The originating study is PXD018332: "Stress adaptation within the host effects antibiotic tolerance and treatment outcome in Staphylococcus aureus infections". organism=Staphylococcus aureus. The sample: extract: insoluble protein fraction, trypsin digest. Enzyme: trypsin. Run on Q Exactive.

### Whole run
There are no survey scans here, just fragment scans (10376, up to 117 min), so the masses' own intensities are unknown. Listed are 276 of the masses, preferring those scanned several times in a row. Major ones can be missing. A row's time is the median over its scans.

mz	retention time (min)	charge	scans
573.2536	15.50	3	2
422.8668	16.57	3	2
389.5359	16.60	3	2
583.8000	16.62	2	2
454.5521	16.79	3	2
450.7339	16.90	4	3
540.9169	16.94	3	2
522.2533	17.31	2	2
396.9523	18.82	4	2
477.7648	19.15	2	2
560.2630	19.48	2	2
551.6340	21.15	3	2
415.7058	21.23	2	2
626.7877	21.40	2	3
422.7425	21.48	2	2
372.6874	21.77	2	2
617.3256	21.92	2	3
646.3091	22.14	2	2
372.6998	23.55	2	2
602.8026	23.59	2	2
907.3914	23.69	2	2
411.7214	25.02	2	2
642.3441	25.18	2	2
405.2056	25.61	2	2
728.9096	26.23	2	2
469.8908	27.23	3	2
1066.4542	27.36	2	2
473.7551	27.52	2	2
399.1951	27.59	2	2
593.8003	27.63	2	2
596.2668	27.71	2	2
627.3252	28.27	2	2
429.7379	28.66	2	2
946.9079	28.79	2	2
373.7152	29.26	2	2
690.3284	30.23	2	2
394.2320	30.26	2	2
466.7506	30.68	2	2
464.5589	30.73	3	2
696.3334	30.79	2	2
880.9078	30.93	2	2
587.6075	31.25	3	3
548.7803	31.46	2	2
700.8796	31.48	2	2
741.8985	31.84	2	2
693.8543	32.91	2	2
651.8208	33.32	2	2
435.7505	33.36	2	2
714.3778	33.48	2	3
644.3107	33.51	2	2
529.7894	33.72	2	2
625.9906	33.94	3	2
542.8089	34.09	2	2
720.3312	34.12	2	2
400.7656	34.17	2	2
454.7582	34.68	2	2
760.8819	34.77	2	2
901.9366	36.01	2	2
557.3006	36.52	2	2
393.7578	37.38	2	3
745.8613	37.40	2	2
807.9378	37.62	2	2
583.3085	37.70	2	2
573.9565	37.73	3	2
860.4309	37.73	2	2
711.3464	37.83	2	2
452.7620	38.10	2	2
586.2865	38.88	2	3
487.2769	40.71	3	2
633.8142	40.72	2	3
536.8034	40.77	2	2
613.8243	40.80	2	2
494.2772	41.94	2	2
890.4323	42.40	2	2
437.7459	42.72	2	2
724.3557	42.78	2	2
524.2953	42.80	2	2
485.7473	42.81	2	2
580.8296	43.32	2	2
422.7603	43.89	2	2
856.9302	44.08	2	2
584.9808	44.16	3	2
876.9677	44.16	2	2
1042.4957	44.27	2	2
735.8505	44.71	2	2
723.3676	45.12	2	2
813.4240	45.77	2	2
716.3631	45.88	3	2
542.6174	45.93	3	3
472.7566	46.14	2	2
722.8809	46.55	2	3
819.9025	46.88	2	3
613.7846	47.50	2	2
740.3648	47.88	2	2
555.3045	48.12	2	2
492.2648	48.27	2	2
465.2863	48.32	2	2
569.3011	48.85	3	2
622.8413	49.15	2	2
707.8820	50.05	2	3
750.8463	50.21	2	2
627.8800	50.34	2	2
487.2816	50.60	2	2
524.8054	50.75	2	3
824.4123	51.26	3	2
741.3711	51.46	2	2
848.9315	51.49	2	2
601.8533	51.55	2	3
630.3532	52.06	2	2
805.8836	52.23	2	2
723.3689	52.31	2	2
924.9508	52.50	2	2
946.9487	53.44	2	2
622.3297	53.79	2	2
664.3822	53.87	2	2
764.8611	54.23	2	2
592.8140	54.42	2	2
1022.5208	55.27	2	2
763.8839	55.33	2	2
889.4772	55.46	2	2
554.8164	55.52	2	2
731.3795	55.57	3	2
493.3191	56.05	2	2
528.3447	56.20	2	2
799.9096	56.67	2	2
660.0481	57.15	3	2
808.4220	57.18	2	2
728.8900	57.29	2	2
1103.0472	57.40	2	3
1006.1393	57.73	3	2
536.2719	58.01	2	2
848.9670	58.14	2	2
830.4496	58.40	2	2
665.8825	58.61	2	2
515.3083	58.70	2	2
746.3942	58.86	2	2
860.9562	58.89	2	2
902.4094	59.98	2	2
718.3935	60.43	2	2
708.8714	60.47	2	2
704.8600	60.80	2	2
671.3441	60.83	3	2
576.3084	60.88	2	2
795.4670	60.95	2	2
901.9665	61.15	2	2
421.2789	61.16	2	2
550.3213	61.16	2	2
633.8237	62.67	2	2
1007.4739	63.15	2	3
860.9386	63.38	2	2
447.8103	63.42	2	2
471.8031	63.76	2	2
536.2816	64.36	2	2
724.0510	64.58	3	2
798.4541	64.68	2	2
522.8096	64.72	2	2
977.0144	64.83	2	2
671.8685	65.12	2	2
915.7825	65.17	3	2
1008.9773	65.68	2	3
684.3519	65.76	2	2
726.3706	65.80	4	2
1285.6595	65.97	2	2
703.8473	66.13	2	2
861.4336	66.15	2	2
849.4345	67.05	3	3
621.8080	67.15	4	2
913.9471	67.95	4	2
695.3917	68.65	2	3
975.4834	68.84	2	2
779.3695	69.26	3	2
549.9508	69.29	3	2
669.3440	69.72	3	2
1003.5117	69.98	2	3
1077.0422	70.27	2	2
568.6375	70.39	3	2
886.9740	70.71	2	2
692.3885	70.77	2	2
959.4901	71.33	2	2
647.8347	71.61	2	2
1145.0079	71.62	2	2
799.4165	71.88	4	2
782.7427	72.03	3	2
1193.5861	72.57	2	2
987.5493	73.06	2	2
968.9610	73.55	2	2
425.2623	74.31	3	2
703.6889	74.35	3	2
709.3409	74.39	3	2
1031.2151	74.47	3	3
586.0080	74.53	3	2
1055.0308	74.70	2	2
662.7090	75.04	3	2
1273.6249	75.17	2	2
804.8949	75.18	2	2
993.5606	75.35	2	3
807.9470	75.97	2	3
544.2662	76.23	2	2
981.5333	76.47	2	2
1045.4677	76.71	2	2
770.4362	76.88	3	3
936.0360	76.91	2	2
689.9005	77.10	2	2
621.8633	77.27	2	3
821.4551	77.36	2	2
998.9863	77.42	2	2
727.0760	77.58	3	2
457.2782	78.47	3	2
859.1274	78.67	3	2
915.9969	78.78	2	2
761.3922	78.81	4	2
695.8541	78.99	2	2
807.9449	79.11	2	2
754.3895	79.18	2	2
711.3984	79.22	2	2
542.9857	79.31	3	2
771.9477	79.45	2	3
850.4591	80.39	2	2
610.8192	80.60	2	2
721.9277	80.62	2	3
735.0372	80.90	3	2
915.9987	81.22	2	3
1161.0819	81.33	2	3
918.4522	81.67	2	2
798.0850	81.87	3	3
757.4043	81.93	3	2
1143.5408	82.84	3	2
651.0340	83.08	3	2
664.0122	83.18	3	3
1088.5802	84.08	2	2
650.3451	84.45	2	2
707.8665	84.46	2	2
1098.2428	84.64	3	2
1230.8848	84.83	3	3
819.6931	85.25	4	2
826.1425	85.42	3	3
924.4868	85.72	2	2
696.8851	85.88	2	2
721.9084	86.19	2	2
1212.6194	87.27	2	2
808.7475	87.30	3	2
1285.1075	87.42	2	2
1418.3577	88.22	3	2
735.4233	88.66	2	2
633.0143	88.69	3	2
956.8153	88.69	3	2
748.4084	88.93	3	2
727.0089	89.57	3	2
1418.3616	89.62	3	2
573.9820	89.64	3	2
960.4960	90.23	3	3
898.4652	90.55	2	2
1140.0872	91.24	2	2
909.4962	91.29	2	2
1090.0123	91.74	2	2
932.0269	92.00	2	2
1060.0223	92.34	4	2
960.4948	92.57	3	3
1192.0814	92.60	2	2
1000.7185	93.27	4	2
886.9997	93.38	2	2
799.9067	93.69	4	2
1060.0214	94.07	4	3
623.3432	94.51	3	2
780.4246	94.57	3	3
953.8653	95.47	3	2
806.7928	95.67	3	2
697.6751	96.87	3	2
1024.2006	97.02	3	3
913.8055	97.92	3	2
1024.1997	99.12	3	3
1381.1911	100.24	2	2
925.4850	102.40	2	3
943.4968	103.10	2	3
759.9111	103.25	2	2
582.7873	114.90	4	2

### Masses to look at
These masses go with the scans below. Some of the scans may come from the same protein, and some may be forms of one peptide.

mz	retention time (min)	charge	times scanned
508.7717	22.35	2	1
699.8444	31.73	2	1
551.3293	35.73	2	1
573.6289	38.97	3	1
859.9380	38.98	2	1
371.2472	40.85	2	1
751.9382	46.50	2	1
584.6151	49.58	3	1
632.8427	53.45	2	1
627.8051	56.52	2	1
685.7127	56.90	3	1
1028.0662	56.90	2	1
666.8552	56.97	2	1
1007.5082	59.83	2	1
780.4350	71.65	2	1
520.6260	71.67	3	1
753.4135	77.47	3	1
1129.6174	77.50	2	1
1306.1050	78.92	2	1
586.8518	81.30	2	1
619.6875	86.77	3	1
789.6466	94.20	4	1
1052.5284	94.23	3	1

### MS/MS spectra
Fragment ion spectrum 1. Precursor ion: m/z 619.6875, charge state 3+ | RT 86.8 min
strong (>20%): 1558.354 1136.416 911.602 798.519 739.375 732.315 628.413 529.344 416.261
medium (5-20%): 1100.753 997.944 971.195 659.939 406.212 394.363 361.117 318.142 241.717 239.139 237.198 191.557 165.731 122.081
Peaks accounted for: 416.261 = y4+; 529.344 = y5+ +L; 628.413 = y6+ +V; 798.519 = y8+ +GL; 911.602 = y9+ +I; 732.315 = b8+
Peptide call: ASTNATADLTIGLVLAVAR
Conf.: very likely, 90%
Close rivals: none found
Source protein: Putative 2-hydroxyacid dehydrogenase SAV2305 (SAV2305, Q99RW8)

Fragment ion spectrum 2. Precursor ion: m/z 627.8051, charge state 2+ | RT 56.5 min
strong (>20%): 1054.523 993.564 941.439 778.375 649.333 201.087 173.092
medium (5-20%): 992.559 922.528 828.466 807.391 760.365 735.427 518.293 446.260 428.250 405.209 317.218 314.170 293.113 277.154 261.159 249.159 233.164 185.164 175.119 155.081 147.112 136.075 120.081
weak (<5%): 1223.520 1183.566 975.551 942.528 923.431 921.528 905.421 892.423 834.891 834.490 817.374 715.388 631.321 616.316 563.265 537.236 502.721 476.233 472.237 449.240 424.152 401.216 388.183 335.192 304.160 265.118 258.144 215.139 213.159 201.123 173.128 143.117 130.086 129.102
Peaks accounted for: 175.119 = y1+ +R; 304.160 = y2+ +E; 405.209 = y3+ +T; 518.293 = y4+ +L; 649.333 = y5+ +M; 778.375 = y6+ +E; 941.439 = y7+ +Y; 1054.523 = y8+ +L; 1183.566 = y9+ +E; 201.087 = b2+ +AE; 314.170 = b3+ +L; 388.183 = y3-NH3+; 631.321 = y5-H2O+; 760.365 = y6-H2O+; 923.431 = y7-H2O+; 173.092 = a2+; 215.139 = int. LT; 249.159 = int. LY-CO; 265.118 = int. YE-CO; 277.154 = int. LY; 293.113 = int. YE; 424.152 = int. YEM; 537.236 = int. LYEM; 136.075 = imm(Y)
Peptide call: AELYEMLTER
Conf.: near certain, 99%
Close rivals: none found
Source protein: Response regulator protein VraR (vraR, Q7A2Q1)

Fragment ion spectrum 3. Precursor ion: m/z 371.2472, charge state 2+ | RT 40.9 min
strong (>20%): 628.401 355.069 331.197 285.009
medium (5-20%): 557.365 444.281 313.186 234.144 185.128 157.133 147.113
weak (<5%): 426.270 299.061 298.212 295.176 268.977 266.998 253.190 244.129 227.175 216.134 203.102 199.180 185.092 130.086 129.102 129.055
Peaks accounted for: 147.113 = y1+ +K; 444.281 = y4+ +SPI; 628.401 = y6+ +LA; 227.175 = b2+ +LL; 298.212 = b3+ +A; 129.102 = y1-H2O+; 130.086 = y1-NH3+; 426.270 = y4-H2O+; 199.180 = a2+
Peptide call: LLASPIK
Conf.: toss-up, 55%
Close rivals: anything else (toss-up, 45%)
Source protein: ABC transporter, permease protein (SAP034A_020, D2J7W6), if the peptide is right

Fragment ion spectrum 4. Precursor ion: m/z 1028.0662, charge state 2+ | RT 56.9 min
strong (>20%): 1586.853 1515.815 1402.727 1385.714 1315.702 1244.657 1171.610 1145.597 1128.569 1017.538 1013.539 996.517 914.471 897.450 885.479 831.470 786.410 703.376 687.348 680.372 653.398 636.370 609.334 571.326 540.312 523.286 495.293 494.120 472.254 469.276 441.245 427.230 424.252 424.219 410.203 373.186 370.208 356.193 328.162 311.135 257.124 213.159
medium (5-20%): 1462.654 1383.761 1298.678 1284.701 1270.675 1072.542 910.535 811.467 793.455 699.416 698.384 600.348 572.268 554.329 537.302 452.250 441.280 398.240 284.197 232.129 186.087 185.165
Peaks accounted for: 232.129 = y2+ +VN; 703.376 = y6+; 831.470 = y7+ +K; 1017.538 = y9+ +GE; 1145.597 = y10+ +Q; 1244.657 = y11+ +V; 1315.702 = y12+ +A; 1402.727 = y13+ +S; 1515.815 = y14+ +I; 1586.853 = y15+ +A; 213.159 = b2+ +IV; 284.197 = b3+ +A; 398.240 = b4+ +N; 469.276 = b5+ +A; 540.312 = b6+ +A; 653.398 = b7+ +I; 811.467 = b9+ +SA; 910.535 = b10+ +V; 1128.569 = y10-NH3+; 1298.678 = y12-NH3+; 1385.714 = y13-NH3+; 452.250 = b5-NH3+; 523.286 = b6-NH3+; 636.370 = b7-NH3+; 793.455 = b9-H2O+; 185.165 = a2+; 441.280 = a5+; 186.087 = int. AN; 257.124 = int. ANA; 328.162 = int. ANAA; 356.193 = int. VANA; 370.208 = int. NAAI; 373.186 = int. PQF; 472.254 = int. PQFV; 571.326 = int. PQFVV
Peptide call: IVANAAISAVQGEKPQFVVN
Conf.: near certain, 99%
Close rivals: none found
Source protein: Putative 2-hydroxyacid dehydrogenase SAV2305 (SAV2305, Q99RW8)

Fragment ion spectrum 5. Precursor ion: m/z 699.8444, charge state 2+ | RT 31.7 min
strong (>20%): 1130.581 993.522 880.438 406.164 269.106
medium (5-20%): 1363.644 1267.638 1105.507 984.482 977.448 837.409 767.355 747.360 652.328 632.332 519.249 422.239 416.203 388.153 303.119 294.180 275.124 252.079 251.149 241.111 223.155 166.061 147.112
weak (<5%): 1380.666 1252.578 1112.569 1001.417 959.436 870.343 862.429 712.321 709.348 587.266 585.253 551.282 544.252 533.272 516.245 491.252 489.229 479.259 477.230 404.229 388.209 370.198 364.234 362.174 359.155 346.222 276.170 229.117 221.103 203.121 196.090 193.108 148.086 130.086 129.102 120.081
Peaks accounted for: 147.112 = y1+ +K; 294.180 = y2+ +F; 422.239 = y3+ +Q; 551.282 = y4+ +E; 652.328 = y5+ +T; 767.355 = y6+ +D; 880.438 = y7+ +I; 993.522 = y8+ +L; 1130.581 = y9+ +H; 1267.638 = y10+ +H; 269.106 = b2+ +MH; 406.164 = b3+ +H; 519.249 = b4+ +L; 632.332 = b5+ +I; 747.360 = b6+ +D; 977.448 = b8+ +TE; 489.229 = b8++; 1105.507 = b9+ +Q; 1252.578 = b10+ +F; 129.102 = y1-H2O+; 130.086 = y1-NH3+; 276.170 = y2-H2O+; 404.229 = y3-H2O+; 533.272 = y4-H2O+; 862.429 = y7-H2O+; 1112.569 = y9-H2O+; 388.153 = b3-H2O+; 959.436 = b8-H2O+; 544.252 = b9-H2O++; 241.111 = a2+; 491.252 = a4+; 223.155 = int. HL-CO; 229.117 = int. ID; 251.149 = int. HL; 275.124 = int. HH; 359.155 = int. TEQ; 364.234 = int. HLI; 388.209 = int. HHL; 479.259 = int. HLID; 120.081 = imm(F)
Peptide call: MHHLIDTEQFK
Conf.: near certain, 99%
Close rivals: none found
Source protein: Putative 2-hydroxyacid dehydrogenase SAV2305 (SAV2305, Q99RW8)

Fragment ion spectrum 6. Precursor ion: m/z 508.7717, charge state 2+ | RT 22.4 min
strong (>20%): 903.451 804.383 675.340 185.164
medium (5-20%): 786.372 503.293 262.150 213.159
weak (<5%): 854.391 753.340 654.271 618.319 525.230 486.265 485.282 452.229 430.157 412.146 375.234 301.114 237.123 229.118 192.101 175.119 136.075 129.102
Peaks accounted for: 175.119 = y1+ +R; 262.150 = y2+ +S; 375.234 = y3+ +L; 503.293 = y4+ +Q; 618.319 = y5+ +D; 675.340 = y6+ +G; 804.383 = y7+ +E; 903.451 = y8+ +V; 452.229 = y8++; 213.159 = b2+ +IV; 485.282 = y4-H2O+; 486.265 = y4-NH3+; 786.372 = y7-H2O+; 185.164 = a2+; 229.118 = int. VE; 301.114 = int. GDQ; 430.157 = int. EGDQ
Peptide call: IVEGDQLSR
Conf.: near certain, 99%
Close rivals: none found
Source protein: Putative 2-hydroxyacid dehydrogenase SAV2305 (SAV2305, Q99RW8)

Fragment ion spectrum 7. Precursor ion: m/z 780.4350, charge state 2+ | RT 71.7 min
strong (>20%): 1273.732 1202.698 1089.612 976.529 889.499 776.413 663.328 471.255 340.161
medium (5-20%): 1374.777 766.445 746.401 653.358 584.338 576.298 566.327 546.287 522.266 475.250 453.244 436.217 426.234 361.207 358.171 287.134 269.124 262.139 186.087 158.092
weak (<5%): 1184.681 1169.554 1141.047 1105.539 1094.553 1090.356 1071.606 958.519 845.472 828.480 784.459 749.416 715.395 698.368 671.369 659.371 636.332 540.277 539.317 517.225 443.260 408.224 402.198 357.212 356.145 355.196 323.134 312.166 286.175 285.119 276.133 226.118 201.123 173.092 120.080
Peaks accounted for: 262.139 = y2+ +DK; 361.207 = y3+ +V; 475.250 = y4+ +N; 576.298 = y5+ +T; 663.328 = y6+ +S; 776.413 = y7+ +L; 889.499 = y8+ +L; 976.529 = y9+ +S; 1089.612 = y10+ +I; 1202.698 = y11+ +L; 1273.732 = y12+ +A; 1374.777 = y13+ +T; 186.087 = b2+ +NA; 287.134 = b3+ +T; 358.171 = b4+ +A; 471.255 = b5+ +L; 584.338 = b6+ +I; 671.369 = b7+ +S; 784.459 = b8+ +L; 958.519 = y9-H2O+; 1071.606 = y10-H2O+; 1184.681 = y11-H2O+; 269.124 = b3-H2O+; 340.161 = b4-H2O+; 453.244 = b5-H2O+; 566.327 = b6-H2O+; 653.358 = b7-H2O+; 766.445 = b8-H2O+; 158.092 = a2+; 443.260 = a5+; 173.092 = int. AT; 201.123 = int. IS; 286.175 = int. TAL; 357.212 = int. ATAL; 402.198 = int. STNV
Peptide call: NATALISLLSTNVDK
Conf.: near certain, 99%
Close rivals: none found
Source protein: Putative 2-hydroxyacid dehydrogenase SAV2305 (SAV2305, Q99RW8)

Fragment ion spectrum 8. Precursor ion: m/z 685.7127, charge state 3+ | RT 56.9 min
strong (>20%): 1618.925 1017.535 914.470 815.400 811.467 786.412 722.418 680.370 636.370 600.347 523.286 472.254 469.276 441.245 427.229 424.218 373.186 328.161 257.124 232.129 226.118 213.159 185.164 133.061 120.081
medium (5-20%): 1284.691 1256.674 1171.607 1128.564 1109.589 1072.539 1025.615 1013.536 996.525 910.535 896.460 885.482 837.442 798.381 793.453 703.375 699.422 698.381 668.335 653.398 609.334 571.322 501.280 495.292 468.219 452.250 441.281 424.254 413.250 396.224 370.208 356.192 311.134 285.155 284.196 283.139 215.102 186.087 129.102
Same neutral mass as scan 4, in a different charge state and at about the same time. The peaks in common include that scan's b3+, b5+, b7+, b9+, b10+, y2+, y6+ and y9+.
Peaks accounted for: 133.061 = y1+ +N; 232.129 = y2+ +V; 703.375 = y6+; 1017.535 = y9+ +GEK; 213.159 = b2+ +IV; 284.196 = b3+ +A; 469.276 = b5+ +NA; 653.398 = b7+ +AI; 811.467 = b9+ +SA; 910.535 = b10+ +V; 215.102 = y2-NH3+; 1128.564 = y10-NH3+; 452.250 = b5-NH3+; 523.286 = b6-NH3+; 636.370 = b7-NH3+; 722.418 = b8-H2O+; 793.453 = b9-H2O+; 185.164 = a2+; 441.281 = a5+; 186.087 = int. AN; 226.118 = int. PQ; 257.124 = int. ANA; 285.155 = int. VAN; 328.161 = int. ANAA; 356.192 = int. VANA; 370.208 = int. NAAI; 373.186 = int. PQF; 472.254 = int. PQFV; 501.280 = int. KPQF; 571.322 = int. PQFVV; 120.081 = imm(F)
Peptide call: IVANAAISAVQGEKPQFVVN
Conf.: near certain, 99%
Close rivals: none found
Source protein: Putative 2-hydroxyacid dehydrogenase SAV2305 (SAV2305, Q99RW8)

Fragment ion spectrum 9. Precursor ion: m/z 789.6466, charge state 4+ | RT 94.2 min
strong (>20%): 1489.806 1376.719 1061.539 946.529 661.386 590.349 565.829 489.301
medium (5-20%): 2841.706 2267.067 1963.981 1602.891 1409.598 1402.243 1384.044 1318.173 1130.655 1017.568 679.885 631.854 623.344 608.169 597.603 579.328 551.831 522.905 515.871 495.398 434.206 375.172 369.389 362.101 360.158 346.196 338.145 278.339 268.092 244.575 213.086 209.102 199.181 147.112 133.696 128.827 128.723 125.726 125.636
Peaks accounted for: 147.112 = y1+ +K; 489.301 = y4+ +TQI; 590.349 = y5+ +T; 661.386 = y6+ +A; 1061.539 = y10+; 209.102 = b2+ +AH; 338.145 = b3+ +E; 579.328 = b5+ +LK; 1017.568 = b9+; 1130.655 = b10+ +L; 565.829 = b10++; 1376.719 = b12+ +MD; 1489.806 = b13+ +L; 1602.891 = b14+ +L; 1963.981 = b17+ +MDD; 2267.067 = b20+ +MDG; 213.086 = int. PD; 360.158 = int. LMD; 362.101 = int. MDD
Peptide call: AHELKPDLILMDLLMDDMDGVEATTQIK
Conf.: near certain, 99%
Close rivals: none found
Source protein: a variant or close relative of Response regulator protein VraR (vraR, Q7A2Q1)

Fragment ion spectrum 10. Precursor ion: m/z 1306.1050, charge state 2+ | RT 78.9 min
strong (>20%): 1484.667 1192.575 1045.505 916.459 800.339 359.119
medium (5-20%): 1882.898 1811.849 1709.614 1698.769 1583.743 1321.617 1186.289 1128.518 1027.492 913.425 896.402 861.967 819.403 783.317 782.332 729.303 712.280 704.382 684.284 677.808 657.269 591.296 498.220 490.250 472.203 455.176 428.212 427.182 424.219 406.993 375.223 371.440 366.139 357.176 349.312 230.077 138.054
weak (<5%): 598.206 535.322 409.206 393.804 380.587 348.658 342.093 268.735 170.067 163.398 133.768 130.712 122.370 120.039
Peaks accounted for: 375.223 = y3+ +DLK; 490.250 = y4+ +D; 591.296 = y5+ +T; 704.382 = y6+ +I; 819.403 = y7+ +D; 916.459 = y8+ +P; 1045.505 = y9+ +E; 1192.575 = y10+ +F; 1321.617 = y11+ +E; 1484.667 = y12+ +Y; 1583.743 = y13+ +V; 1698.769 = y14+ +D; 1811.849 = y15+ +L; 1882.898 = y16+ +A; 230.077 = b2+ +DN; 359.119 = b3+ +E; 472.203 = b4+ +I; 729.303 = b7+ +EGA; 800.339 = b8+ +A; 913.425 = b9+ +L; 1027.492 = y9-H2O+; 342.093 = b3-NH3+; 455.176 = b4-NH3+; 712.280 = b7-NH3+; 782.332 = b8-H2O+; 783.317 = b8-NH3+; 896.402 = b9-NH3+; 357.176 = int. NEI; 657.269 = int. PDITDD
Peptide call: DNEIEGAALDVYEFEPDITDDLK
Conf.: near certain, 99%
Close rivals: none found
Source protein: Putative 2-hydroxyacid dehydrogenase SAV2305 (SAV2305, Q99RW8)

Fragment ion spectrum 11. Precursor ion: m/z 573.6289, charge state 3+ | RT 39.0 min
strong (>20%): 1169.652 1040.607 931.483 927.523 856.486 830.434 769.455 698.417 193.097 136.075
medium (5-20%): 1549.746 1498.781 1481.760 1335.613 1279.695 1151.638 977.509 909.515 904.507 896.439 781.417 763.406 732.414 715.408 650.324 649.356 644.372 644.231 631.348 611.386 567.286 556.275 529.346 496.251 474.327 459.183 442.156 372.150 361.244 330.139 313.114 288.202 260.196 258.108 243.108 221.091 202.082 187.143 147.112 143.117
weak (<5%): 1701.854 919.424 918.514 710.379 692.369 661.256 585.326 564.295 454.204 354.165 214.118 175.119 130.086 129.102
Peaks accounted for: 147.112 = y1+ +K; 260.196 = y2+ +I; 361.244 = y3+ +T; 474.327 = y4+ +I; 611.386 = y5+ +H; 698.417 = y6+ +S; 769.455 = y7+ +A; 856.486 = y8+ +S; 927.523 = y9+ +A; 1040.607 = y10+ +I; 1169.652 = y11+ +E; 585.326 = y11++; 649.356 = y12++ +Q; 1498.781 = y14+ +SN; 221.091 = b2+ +GY; 129.102 = y1-H2O+; 130.086 = y1-NH3+; 909.515 = y9-H2O+; 1151.638 = y11-H2O+; 1279.695 = y12-H2O+; 1481.760 = y14-NH3+; 661.256 = b6-H2O+; 193.097 = a2+; 202.082 = int. SN; 243.108 = int. NQ; 258.108 = int. QE; 330.139 = int. SNQ; 372.150 = int. NQE; 459.183 = int. SNQE; 136.075 = imm(Y)
Peptide call: GYSNQEIASASHITIK
Conf.: near certain, 99%
Close rivals: none found
Source protein: Response regulator protein VraR (vraR, Q7A2Q1)

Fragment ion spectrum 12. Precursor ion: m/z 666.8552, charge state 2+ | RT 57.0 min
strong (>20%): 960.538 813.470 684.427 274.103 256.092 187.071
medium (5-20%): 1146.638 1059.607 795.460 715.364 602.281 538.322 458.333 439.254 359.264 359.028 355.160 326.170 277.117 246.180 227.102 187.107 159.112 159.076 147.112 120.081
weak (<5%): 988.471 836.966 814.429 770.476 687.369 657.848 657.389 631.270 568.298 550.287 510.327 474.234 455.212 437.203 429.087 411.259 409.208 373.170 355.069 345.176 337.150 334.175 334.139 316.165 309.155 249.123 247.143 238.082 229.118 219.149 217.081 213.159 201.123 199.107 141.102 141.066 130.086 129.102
Peaks accounted for: 147.112 = y1+ +K; 246.180 = y2+ +V; 359.264 = y3+ +L; 458.333 = y4+ +V; 684.427 = y6+ +PE; 813.470 = y7+ +E; 960.538 = y8+ +F; 1059.607 = y9+ +V; 1146.638 = y10+ +S; 187.071 = b2+ +GE; 274.103 = b3+ +S; 373.170 = b4+ +V; 129.102 = y1-H2O+; 130.086 = y1-NH3+; 795.460 = y7-H2O+; 256.092 = b3-H2O+; 355.160 = b4-H2O+; 631.270 = b6-H2O+; 159.076 = a2+; 345.176 = a4+; 657.848 = parent-H2O++; 159.112 = int. SV-CO; 187.107 = int. SV; 199.107 = int. EP-CO; 201.123 = int. EV-CO; 213.159 = int. VL; 217.081 = int. ES; 219.149 = int. VF-CO; 227.102 = int. EP; 229.118 = int. EV; 247.143 = int. VF; 249.123 = int. FE-CO; 277.117 = int. FE; 316.165 = int. SVF-H2O; 326.170 = int. PEV; 334.175 = int. SVF; 439.254 = int. PEVL; 455.212 = int. EPEV; 538.322 = int. PEVLV; 120.081 = imm(F)
Peptide call: GESVFEPEVLVK
Conf.: near certain, 99%
Close rivals: none found
Source protein: Response regulator protein VraR (vraR, Q7A2Q1)

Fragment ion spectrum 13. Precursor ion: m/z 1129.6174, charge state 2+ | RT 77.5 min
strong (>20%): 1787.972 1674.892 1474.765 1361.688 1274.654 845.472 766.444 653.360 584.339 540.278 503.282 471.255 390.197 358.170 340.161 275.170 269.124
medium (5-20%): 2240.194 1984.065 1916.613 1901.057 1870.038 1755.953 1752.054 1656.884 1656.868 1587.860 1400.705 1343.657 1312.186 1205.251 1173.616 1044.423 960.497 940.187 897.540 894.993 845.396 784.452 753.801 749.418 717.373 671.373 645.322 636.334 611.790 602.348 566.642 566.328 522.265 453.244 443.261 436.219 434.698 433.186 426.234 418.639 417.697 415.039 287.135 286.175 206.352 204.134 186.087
Relative to scan 7, the neutral mass is about 698.36 Da heavier. The peaks in common include scan 7's b2+, b3+, b4+, b5+, b6+, b7+ and b8+. Shifted by that mass: that scan's y2+ to 960.497 (y9+ here), y4+ to 1173.616 (y11+ here), y5+ to 1274.654 (y12+ here), y6+ to 1361.688 (y13+ here), y7+ to 1474.765 (y14+ here).
Peaks accounted for: 204.134 = y2+ +GK; 275.170 = y3+ +A; 390.197 = y4+ +D; 503.282 = y5+ +I; 602.348 = y6+ +V; 717.373 = y7+ +D; 845.472 = y8+ +K; 960.497 = y9+ +D; 1173.616 = y11+ +NV; 1274.654 = y12+ +T; 1361.688 = y13+ +S; 1474.765 = y14+ +L; 1587.860 = y15+ +L; 1674.892 = y16+ +S; 1787.972 = y17+ +I; 1901.057 = y18+ +L; 186.087 = b2+ +NA; 287.135 = b3+ +T; 358.170 = b4+ +A; 471.255 = b5+ +L; 584.339 = b6+ +I; 671.373 = b7+ +S; 784.452 = b8+ +L; 897.540 = b9+ +L; 1656.884 = b16+; 1755.953 = b17+ +V; 1984.065 = b19+ +ID; 269.124 = b3-H2O+; 340.161 = b4-H2O+; 453.244 = b5-H2O+; 566.328 = b6-H2O+; 653.360 = b7-H2O+; 766.444 = b8-H2O+; 443.261 = a5+; 286.175 = int. TAL
Peptide call: NATALISLLSTNVDKDVIDAGK
Conf.: near certain, 99%
Close rivals: none found
Source protein: Putative 2-hydroxyacid dehydrogenase SAV2305 (SAV2305, Q99RW8)

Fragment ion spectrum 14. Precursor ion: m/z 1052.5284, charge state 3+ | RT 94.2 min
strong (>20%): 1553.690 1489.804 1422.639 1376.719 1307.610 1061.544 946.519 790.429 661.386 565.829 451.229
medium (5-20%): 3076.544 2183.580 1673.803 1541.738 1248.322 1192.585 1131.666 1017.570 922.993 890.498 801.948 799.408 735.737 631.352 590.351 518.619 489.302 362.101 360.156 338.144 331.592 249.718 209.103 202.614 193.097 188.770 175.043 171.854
The same neutral mass as scan 9, in a different charge state and at about the same time. Recurring here: that scan's b9+, b10++, b12+, b13+, y4+, y5+, y6+ and y10+.
Peaks accounted for: 489.302 = y4+; 590.351 = y5+ +T; 661.386 = y6+ +A; 790.429 = y7+ +E; 946.519 = y9+ +GV; 1061.544 = y10+ +D; 1192.585 = y11+ +M; 1307.610 = y12+ +D; 1422.639 = y13+ +D; 1553.690 = y14+ +M; 209.103 = b2+ +AH; 338.144 = b3+ +E; 451.229 = b4+ +L; 1017.570 = b9+; 565.829 = b10++ +L; 631.352 = b11++ +M; 1376.719 = b12+ +D; 1489.804 = b13+ +L; 801.948 = b14++ +L; 360.156 = int. LMD; 362.101 = int. MDD
Peptide call: AHELKPDLILMDLLMDDMDGVEATTQIK
Conf.: near certain, 99%
Close rivals: none found
Source protein: a variant or close relative of Response regulator protein VraR (vraR, Q7A2Q1)

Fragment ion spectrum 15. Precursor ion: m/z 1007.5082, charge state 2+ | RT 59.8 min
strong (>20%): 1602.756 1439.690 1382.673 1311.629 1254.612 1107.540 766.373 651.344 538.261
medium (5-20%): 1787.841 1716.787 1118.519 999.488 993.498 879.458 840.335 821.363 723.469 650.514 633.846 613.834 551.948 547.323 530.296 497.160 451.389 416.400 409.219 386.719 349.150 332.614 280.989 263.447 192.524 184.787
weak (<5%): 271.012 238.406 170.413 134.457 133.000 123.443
Peaks accounted for: 409.219 = y3+ +YAR; 538.261 = y4+ +E; 651.344 = y5+ +I; 766.373 = y6+ +D; 879.458 = y7+ +I; 993.498 = y8+ +N; 1107.540 = y9+ +N; 1254.612 = y10+ +F; 1311.629 = y11+ +G; 1382.673 = y12+ +A; 1439.690 = y13+ +G; 1602.756 = y14+ +Y; 1716.787 = y15+ +N; 1787.841 = y16+ +A; 1118.519 = b11-NH3+; 349.150 = int. ANY
Peptide call: IIANYGAGFNNIDIEYAR
Conf.: near certain, 99%
Close rivals: none found
Source protein: Putative 2-hydroxyacid dehydrogenase SAV2305 (SAV2305, Q99RW8)

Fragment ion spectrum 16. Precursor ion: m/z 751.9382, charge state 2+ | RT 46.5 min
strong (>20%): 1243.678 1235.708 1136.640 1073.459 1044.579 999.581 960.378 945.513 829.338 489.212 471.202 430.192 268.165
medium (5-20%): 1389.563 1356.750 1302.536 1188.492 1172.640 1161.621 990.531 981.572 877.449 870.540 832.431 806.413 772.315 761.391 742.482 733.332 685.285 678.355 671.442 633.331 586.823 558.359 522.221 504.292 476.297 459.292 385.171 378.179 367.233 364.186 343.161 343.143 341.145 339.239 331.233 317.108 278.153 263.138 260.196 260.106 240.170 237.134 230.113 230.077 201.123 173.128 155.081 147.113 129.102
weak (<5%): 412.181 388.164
Peaks accounted for: 147.113 = y1+ +K; 260.196 = y2+ +L; 331.233 = y3+ +A; 459.292 = y4+ +Q; 558.359 = y5+ +V; 671.442 = y6+ +L; 742.482 = y7+ +A; 870.540 = y8+ +Q; 999.581 = y9+ +E; 1136.640 = y10+ +H; 1235.708 = y11+ +V; 155.081 = b2+ +GP; 268.165 = b3+ +I; 367.233 = b4+ +V; 504.292 = b5+ +H; 633.331 = b6+ +E; 761.391 = b7+ +Q; 832.431 = b8+ +A; 945.513 = b9+ +L; 1044.579 = b10+ +V; 1172.640 = b11+ +Q; 586.823 = b11++; 1243.678 = b12+ +A; 1356.750 = b13+ +L; 129.102 = y1-H2O+; 981.572 = y9-H2O+; 240.170 = a3+; 339.239 = a4+; 476.297 = a5+; 237.134 = int. VH
Peptide call: GPIVHEQALVQALK
Conf.: near certain, 99%
Close rivals: none found
Source protein: Putative 2-hydroxyacid dehydrogenase SAV2305 (SAV2305, Q99RW8)

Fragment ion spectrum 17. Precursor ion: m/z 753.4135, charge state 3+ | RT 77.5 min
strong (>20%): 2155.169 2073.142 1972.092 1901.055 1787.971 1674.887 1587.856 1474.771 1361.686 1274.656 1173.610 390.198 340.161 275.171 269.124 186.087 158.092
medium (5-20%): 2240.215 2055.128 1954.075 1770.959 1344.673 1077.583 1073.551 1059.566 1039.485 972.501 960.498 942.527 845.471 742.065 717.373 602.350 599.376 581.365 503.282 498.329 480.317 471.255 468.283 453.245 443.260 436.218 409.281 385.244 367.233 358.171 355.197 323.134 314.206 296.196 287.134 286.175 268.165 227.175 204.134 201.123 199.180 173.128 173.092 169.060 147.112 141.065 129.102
The same neutral mass as scan 13, at another charge and at about the same time. Shared peaks include that scan's y11+, y12+, y13+, y14+, y15+, y16+, y17+ and y18+.
Peaks accounted for: 147.112 = y1+ +K; 204.134 = y2+ +G; 275.171 = y3+ +A; 390.198 = y4+ +D; 503.282 = y5+ +I; 602.350 = y6+ +V; 717.373 = y7+ +D; 845.471 = y8+ +K; 960.498 = y9+ +D; 1059.566 = y10+ +V; 1173.610 = y11+ +N; 1274.656 = y12+ +T; 1361.686 = y13+ +S; 1474.771 = y14+ +L; 1587.856 = y15+ +L; 1674.887 = y16+ +S; 1787.971 = y17+ +I; 1901.055 = y18+ +L; 1972.092 = y19+ +A; 2073.142 = y20+ +T; 186.087 = b2+ +NA; 287.134 = b3+ +T; 358.171 = b4+ +A; 471.255 = b5+ +L; 129.102 = y1-H2O+; 1344.673 = y13-NH3+; 1770.959 = y17-NH3+; 1954.075 = y19-H2O+; 169.060 = b2-NH3+; 269.124 = b3-H2O+; 340.161 = b4-H2O+; 453.245 = b5-H2O+; 158.092 = a2+; 443.260 = a5+; 173.092 = int. AT; 173.128 = int. IS-CO; 199.180 = int. LI-CO; 201.123 = int. IS; 227.175 = int. LI; 268.165 = int. TAL-H2O; 286.175 = int. TAL; 296.196 = int. LIS-H2O; 314.206 = int. LIS; 385.244 = int. ALIS
Peptide call: NATALISLLSTNVDKDVIDAGK
Conf.: near certain, 99%
Close rivals: none found
Source protein: Putative 2-hydroxyacid dehydrogenase SAV2305 (SAV2305, Q99RW8)

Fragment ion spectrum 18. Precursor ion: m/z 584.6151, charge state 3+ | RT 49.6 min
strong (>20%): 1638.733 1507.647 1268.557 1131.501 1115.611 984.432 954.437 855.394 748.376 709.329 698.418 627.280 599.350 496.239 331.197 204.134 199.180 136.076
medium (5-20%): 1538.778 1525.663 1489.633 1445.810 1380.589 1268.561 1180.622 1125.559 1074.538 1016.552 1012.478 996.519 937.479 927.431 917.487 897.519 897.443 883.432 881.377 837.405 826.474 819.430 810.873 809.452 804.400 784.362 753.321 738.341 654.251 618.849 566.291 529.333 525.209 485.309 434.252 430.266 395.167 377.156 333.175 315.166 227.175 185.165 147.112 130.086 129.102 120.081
Peaks accounted for: 147.112 = y1+ +K; 204.134 = y2+ +G; 333.175 = y3+ +E; 496.239 = y4+ +Y; 627.280 = y5+ +M; 855.394 = y7+ +VE; 984.432 = y8+ +E; 1131.501 = y9+ +F; 1268.561 = y10+ +H; 1525.663 = y12+ +QE; 1638.733 = y13+ +L; 227.175 = b2+ +LL; 897.443 = b7+; 996.519 = b8+ +V; 1125.559 = b9+ +E; 129.102 = y1-H2O+; 130.086 = y1-NH3+; 315.166 = y3-H2O+; 1380.589 = y11-NH3+; 1507.647 = y12-H2O+; 810.873 = y13-H2O++; 199.180 = a2+; 377.156 = int. QEH-H2O; 395.167 = int. QEH; 120.081 = imm(F); 136.076 = imm(Y)
Peptide call: LLQEHFEVEMYEGK
Conf.: near certain, 99%
Close rivals: none found
Source protein: Putative 2-hydroxyacid dehydrogenase SAV2305 (SAV2305, Q99RW8)

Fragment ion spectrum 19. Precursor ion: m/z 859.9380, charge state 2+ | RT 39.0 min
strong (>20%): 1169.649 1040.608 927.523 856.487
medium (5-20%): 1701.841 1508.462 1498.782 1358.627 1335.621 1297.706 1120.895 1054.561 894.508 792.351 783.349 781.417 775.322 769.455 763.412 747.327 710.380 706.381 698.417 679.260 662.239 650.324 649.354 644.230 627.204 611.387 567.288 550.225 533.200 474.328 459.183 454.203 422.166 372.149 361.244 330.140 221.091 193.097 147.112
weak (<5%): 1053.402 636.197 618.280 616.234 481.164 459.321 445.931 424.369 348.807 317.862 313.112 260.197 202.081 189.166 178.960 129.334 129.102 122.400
The same neutral mass as scan 11, in a different charge state and at about the same time. The peaks in common include that scan's y6+, y7+, y8+, y9+, y10+, y11+, y12++ and y14+.
Peaks accounted for: 147.112 = y1+ +K; 260.197 = y2+ +I; 361.244 = y3+ +T; 474.328 = y4+ +I; 611.387 = y5+ +H; 698.417 = y6+ +S; 769.455 = y7+ +A; 856.487 = y8+ +S; 927.523 = y9+ +A; 1040.608 = y10+ +I; 1169.649 = y11+ +E; 1297.706 = y12+ +Q; 649.354 = y12++; 706.381 = y13++ +N; 1498.782 = y14+ +S; 221.091 = b2+ +GY; 422.166 = b4+ +SN; 550.225 = b5+ +Q; 679.260 = b6+ +E; 792.351 = b7+ +I; 1358.627 = b13+; 129.102 = y1-H2O+; 533.200 = b5-NH3+; 662.239 = b6-NH3+; 775.322 = b7-NH3+; 193.097 = a2+; 202.081 = int. SN; 330.140 = int. SNQ; 372.149 = int. NQE; 459.183 = int. SNQE
Peptide call: GYSNQEIASASHITIK
Conf.: near certain, 99%
Close rivals: none found
Source protein: Response regulator protein VraR (vraR, Q7A2Q1)

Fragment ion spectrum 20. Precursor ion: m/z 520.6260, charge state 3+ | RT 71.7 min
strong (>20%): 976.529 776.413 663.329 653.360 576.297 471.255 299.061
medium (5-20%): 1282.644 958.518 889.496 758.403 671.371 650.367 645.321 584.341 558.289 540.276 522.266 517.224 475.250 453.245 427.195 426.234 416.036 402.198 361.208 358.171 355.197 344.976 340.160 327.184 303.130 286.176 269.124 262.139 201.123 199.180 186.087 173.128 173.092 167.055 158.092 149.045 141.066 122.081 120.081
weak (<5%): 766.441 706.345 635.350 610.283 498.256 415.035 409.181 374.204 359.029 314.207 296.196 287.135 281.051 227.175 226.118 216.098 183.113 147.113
Same neutral mass as scan 7, at another charge and at about the same time. Shared peaks include scan 7's y2+, y3+, y4+, y5+, y6+, y7+, y8+ and y9+.
Peaks accounted for: 147.113 = y1+ +K; 262.139 = y2+ +D; 361.208 = y3+ +V; 475.250 = y4+ +N; 576.297 = y5+ +T; 663.329 = y6+ +S; 776.413 = y7+ +L; 889.496 = y8+ +L; 976.529 = y9+ +S; 186.087 = b2+ +NA; 287.135 = b3+ +T; 358.171 = b4+ +A; 471.255 = b5+ +L; 584.341 = b6+ +I; 671.371 = b7+ +S; 558.289 = y5-H2O+; 645.321 = y6-H2O+; 758.403 = y7-H2O+; 958.518 = y9-H2O+; 269.124 = b3-H2O+; 340.160 = b4-H2O+; 453.245 = b5-H2O+; 653.360 = b7-H2O+; 766.441 = b8-H2O+; 158.092 = a2+; 173.092 = int. AT; 173.128 = int. IS-CO; 183.113 = int. IS-H2O; 199.180 = int. LI-CO; 201.123 = int. IS; 216.098 = int. TN; 227.175 = int. LI; 286.176 = int. TAL; 296.196 = int. LIS-H2O; 303.130 = int. STN; 314.207 = int. LIS; 402.198 = int. STNV
Peptide call: NATALISLLSTNVDK
Conf.: near certain, 99%
Close rivals: none found
Source protein: Putative 2-hydroxyacid dehydrogenase SAV2305 (SAV2305, Q99RW8)

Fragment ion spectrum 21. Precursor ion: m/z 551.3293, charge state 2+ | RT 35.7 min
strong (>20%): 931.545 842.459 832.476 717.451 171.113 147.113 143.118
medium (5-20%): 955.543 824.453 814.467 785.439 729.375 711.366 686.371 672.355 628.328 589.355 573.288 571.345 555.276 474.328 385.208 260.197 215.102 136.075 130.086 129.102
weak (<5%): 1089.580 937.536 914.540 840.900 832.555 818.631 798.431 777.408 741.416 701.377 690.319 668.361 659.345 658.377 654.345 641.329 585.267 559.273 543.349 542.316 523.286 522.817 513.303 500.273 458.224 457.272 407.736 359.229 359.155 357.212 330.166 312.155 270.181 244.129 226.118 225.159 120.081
Peaks accounted for: 147.113 = y1+ +K; 260.197 = y2+ +I; 474.328 = y4+ +TL; 589.355 = y5+ +D; 717.451 = y6+ +K; 359.229 = y6++; 832.476 = y7+ +D; 931.545 = y8+ +V; 522.817 = y9++ +L; 171.113 = b2+ +GL; 270.181 = b3+ +V; 385.208 = b4+ +D; 513.303 = b5+ +K; 628.328 = b6+ +D; 729.375 = b7+ +T; 842.459 = b8+ +L; 955.543 = b9+ +I; 129.102 = y1-H2O+; 130.086 = y1-NH3+; 571.345 = y5-H2O+; 814.467 = y7-H2O+; 407.736 = y7-H2O++; 457.272 = y8-H2O++; 711.366 = b7-H2O+; 824.453 = b8-H2O+; 937.536 = b9-H2O+; 143.118 = a2+; 357.212 = a4+; 215.102 = int. VD; 244.129 = int. DK; 312.155 = int. DTL-H2O; 330.166 = int. DTL; 359.155 = int. DKD; 458.224 = int. VDKD
Peptide call: GLVDKDTLIK
Conf.: near certain, 99%
Close rivals: none found
Source protein: Putative 2-hydroxyacid dehydrogenase SAV2305 (SAV2305, Q99RW8)

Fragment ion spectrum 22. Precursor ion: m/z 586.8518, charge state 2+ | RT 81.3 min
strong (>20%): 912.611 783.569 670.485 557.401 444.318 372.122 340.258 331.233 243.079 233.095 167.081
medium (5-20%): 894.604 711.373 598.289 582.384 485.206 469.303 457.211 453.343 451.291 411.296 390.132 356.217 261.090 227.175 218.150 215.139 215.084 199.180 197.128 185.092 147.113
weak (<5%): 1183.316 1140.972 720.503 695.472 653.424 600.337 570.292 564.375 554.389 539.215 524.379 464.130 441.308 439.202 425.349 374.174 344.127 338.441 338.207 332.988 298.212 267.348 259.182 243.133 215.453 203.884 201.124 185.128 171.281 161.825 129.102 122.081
Peaks accounted for: 147.113 = y1+ +K; 218.150 = y2+ +A; 331.233 = y3+ +I; 444.318 = y4+ +L; 557.401 = y5+ +L; 670.485 = y6+ +L; 783.569 = y7+ +I; 912.611 = y8+ +E; 261.090 = b2+ +EM; 390.132 = b3+ +E; 129.102 = y1-H2O+; 201.124 = y2-NH3+; 894.604 = y8-H2O+; 243.079 = b2-H2O+; 372.122 = b3-H2O+; 485.206 = b4-H2O+; 598.289 = b5-H2O+; 711.373 = b6-H2O+; 233.095 = a2+; 185.128 = int. IA; 199.180 = int. IL-CO; 215.139 = int. EI-CO; 227.175 = int. IL; 243.133 = int. EI; 298.212 = int. LIA; 338.207 = int. EIL-H2O; 340.258 = int. ILL; 356.217 = int. EIL; 374.174 = int. MEI; 411.296 = int. LLIA; 453.343 = int. ILLL; 469.303 = int. EILL
Peptide call: EMEILLLIAK
Conf.: near certain, 99%
Close rivals: none found
Source protein: Response regulator protein VraR (vraR, Q7A2Q1)

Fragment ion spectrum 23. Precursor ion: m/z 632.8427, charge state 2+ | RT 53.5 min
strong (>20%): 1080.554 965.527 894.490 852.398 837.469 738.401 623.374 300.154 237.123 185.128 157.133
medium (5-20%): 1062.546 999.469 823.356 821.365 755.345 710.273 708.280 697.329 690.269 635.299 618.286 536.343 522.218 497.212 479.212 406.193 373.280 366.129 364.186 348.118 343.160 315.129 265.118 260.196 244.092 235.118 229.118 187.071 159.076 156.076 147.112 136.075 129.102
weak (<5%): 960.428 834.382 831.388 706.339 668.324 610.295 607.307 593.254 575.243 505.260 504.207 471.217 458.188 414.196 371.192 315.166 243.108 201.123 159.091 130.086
Peaks accounted for: 147.112 = y1+ +K; 260.196 = y2+ +L; 373.280 = y3+ +I; 536.343 = y4+ +Y; 623.374 = y5+ +S; 738.401 = y6+ +D; 837.469 = y7+ +V; 894.490 = y8+ +G; 965.527 = y9+ +A; 1080.554 = y10+ +D; 185.128 = b2+ +AL; 300.154 = b3+ +D; 371.192 = b4+ +A; 129.102 = y1-H2O+; 130.086 = y1-NH3+; 1062.546 = y10-H2O+; 157.133 = a2+; 159.076 = int. DA-CO; 187.071 = int. DA; 201.123 = int. LD-CO; 229.118 = int. LD; 244.092 = int. DAG; 343.160 = int. DAGV; 348.118 = int. DSY-H2O; 364.186 = int. SYI; 366.129 = int. DSY; 479.212 = int. DSYI; 136.075 = imm(Y)
Peptide call: ALDAGVDSYILK
Conf.: near certain, 99%
Close rivals: none found
Source protein: Response regulator protein VraR (vraR, Q7A2Q1)

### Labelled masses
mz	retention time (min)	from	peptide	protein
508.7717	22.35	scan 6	IVEGDQLSR	SAV2305
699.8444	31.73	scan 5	MHHLIDTEQFK	SAV2305
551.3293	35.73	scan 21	GLVDKDTLIK	SAV2305
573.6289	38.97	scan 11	GYSNQEIASASHITIK	vraR
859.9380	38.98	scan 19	GYSNQEIASASHITIK	vraR
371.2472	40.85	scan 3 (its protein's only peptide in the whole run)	LLASPIK (uncertain)	ABC transporter, permease protein (D2J7W6), if the peptide is right (rests on one peptide)
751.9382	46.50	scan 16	GPIVHEQALVQALK	SAV2305
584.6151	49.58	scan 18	LLQEHFEVEMYEGK	SAV2305
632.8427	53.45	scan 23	ALDAGVDSYILK	vraR
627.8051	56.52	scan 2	AELYEMLTER	vraR
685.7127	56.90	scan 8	IVANAAISAVQGEKPQFVVN	SAV2305
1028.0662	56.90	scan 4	IVANAAISAVQGEKPQFVVN	SAV2305
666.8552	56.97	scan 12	GESVFEPEVLVK	vraR
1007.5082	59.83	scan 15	IIANYGAGFNNIDIEYAR	SAV2305
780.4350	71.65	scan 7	NATALISLLSTNVDK	SAV2305
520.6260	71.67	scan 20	NATALISLLSTNVDK	SAV2305
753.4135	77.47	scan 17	NATALISLLSTNVDKDVIDAGK	SAV2305
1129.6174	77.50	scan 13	NATALISLLSTNVDKDVIDAGK	SAV2305
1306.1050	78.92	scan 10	DNEIEGAALDVYEFEPDITDDLK	SAV2305
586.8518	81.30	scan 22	EMEILLLIAK	vraR
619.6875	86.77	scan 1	ASTNATADLTIGLVLAVAR	SAV2305
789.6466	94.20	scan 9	AHELKPDLILMDLLMDDMDGVEATTQIK	a variant or close relative of vraR
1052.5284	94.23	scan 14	AHELKPDLILMDLLMDDMDGVEATTQIK	a variant or close relative of vraR

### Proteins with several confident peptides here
- Scans 1, 4, 5, 6, 7, 8, 10, 13, 15, 16, 17, 18, 20 and 21: 11 peptides of Putative 2-hydroxyacid dehydrogenase SAV2305 (SAV2305, Q99RW8). These scans cover residues 17-40, 44-65, 69-86, 98-116, 118-126, 213-223, 237-273 and 298-317 of its 317 residues.
- Scans 2, 9, 11, 12, 14, 19, 22 and 23: 6 peptides of Response regulator protein VraR (vraR, Q7A2Q1) or of its close relatives.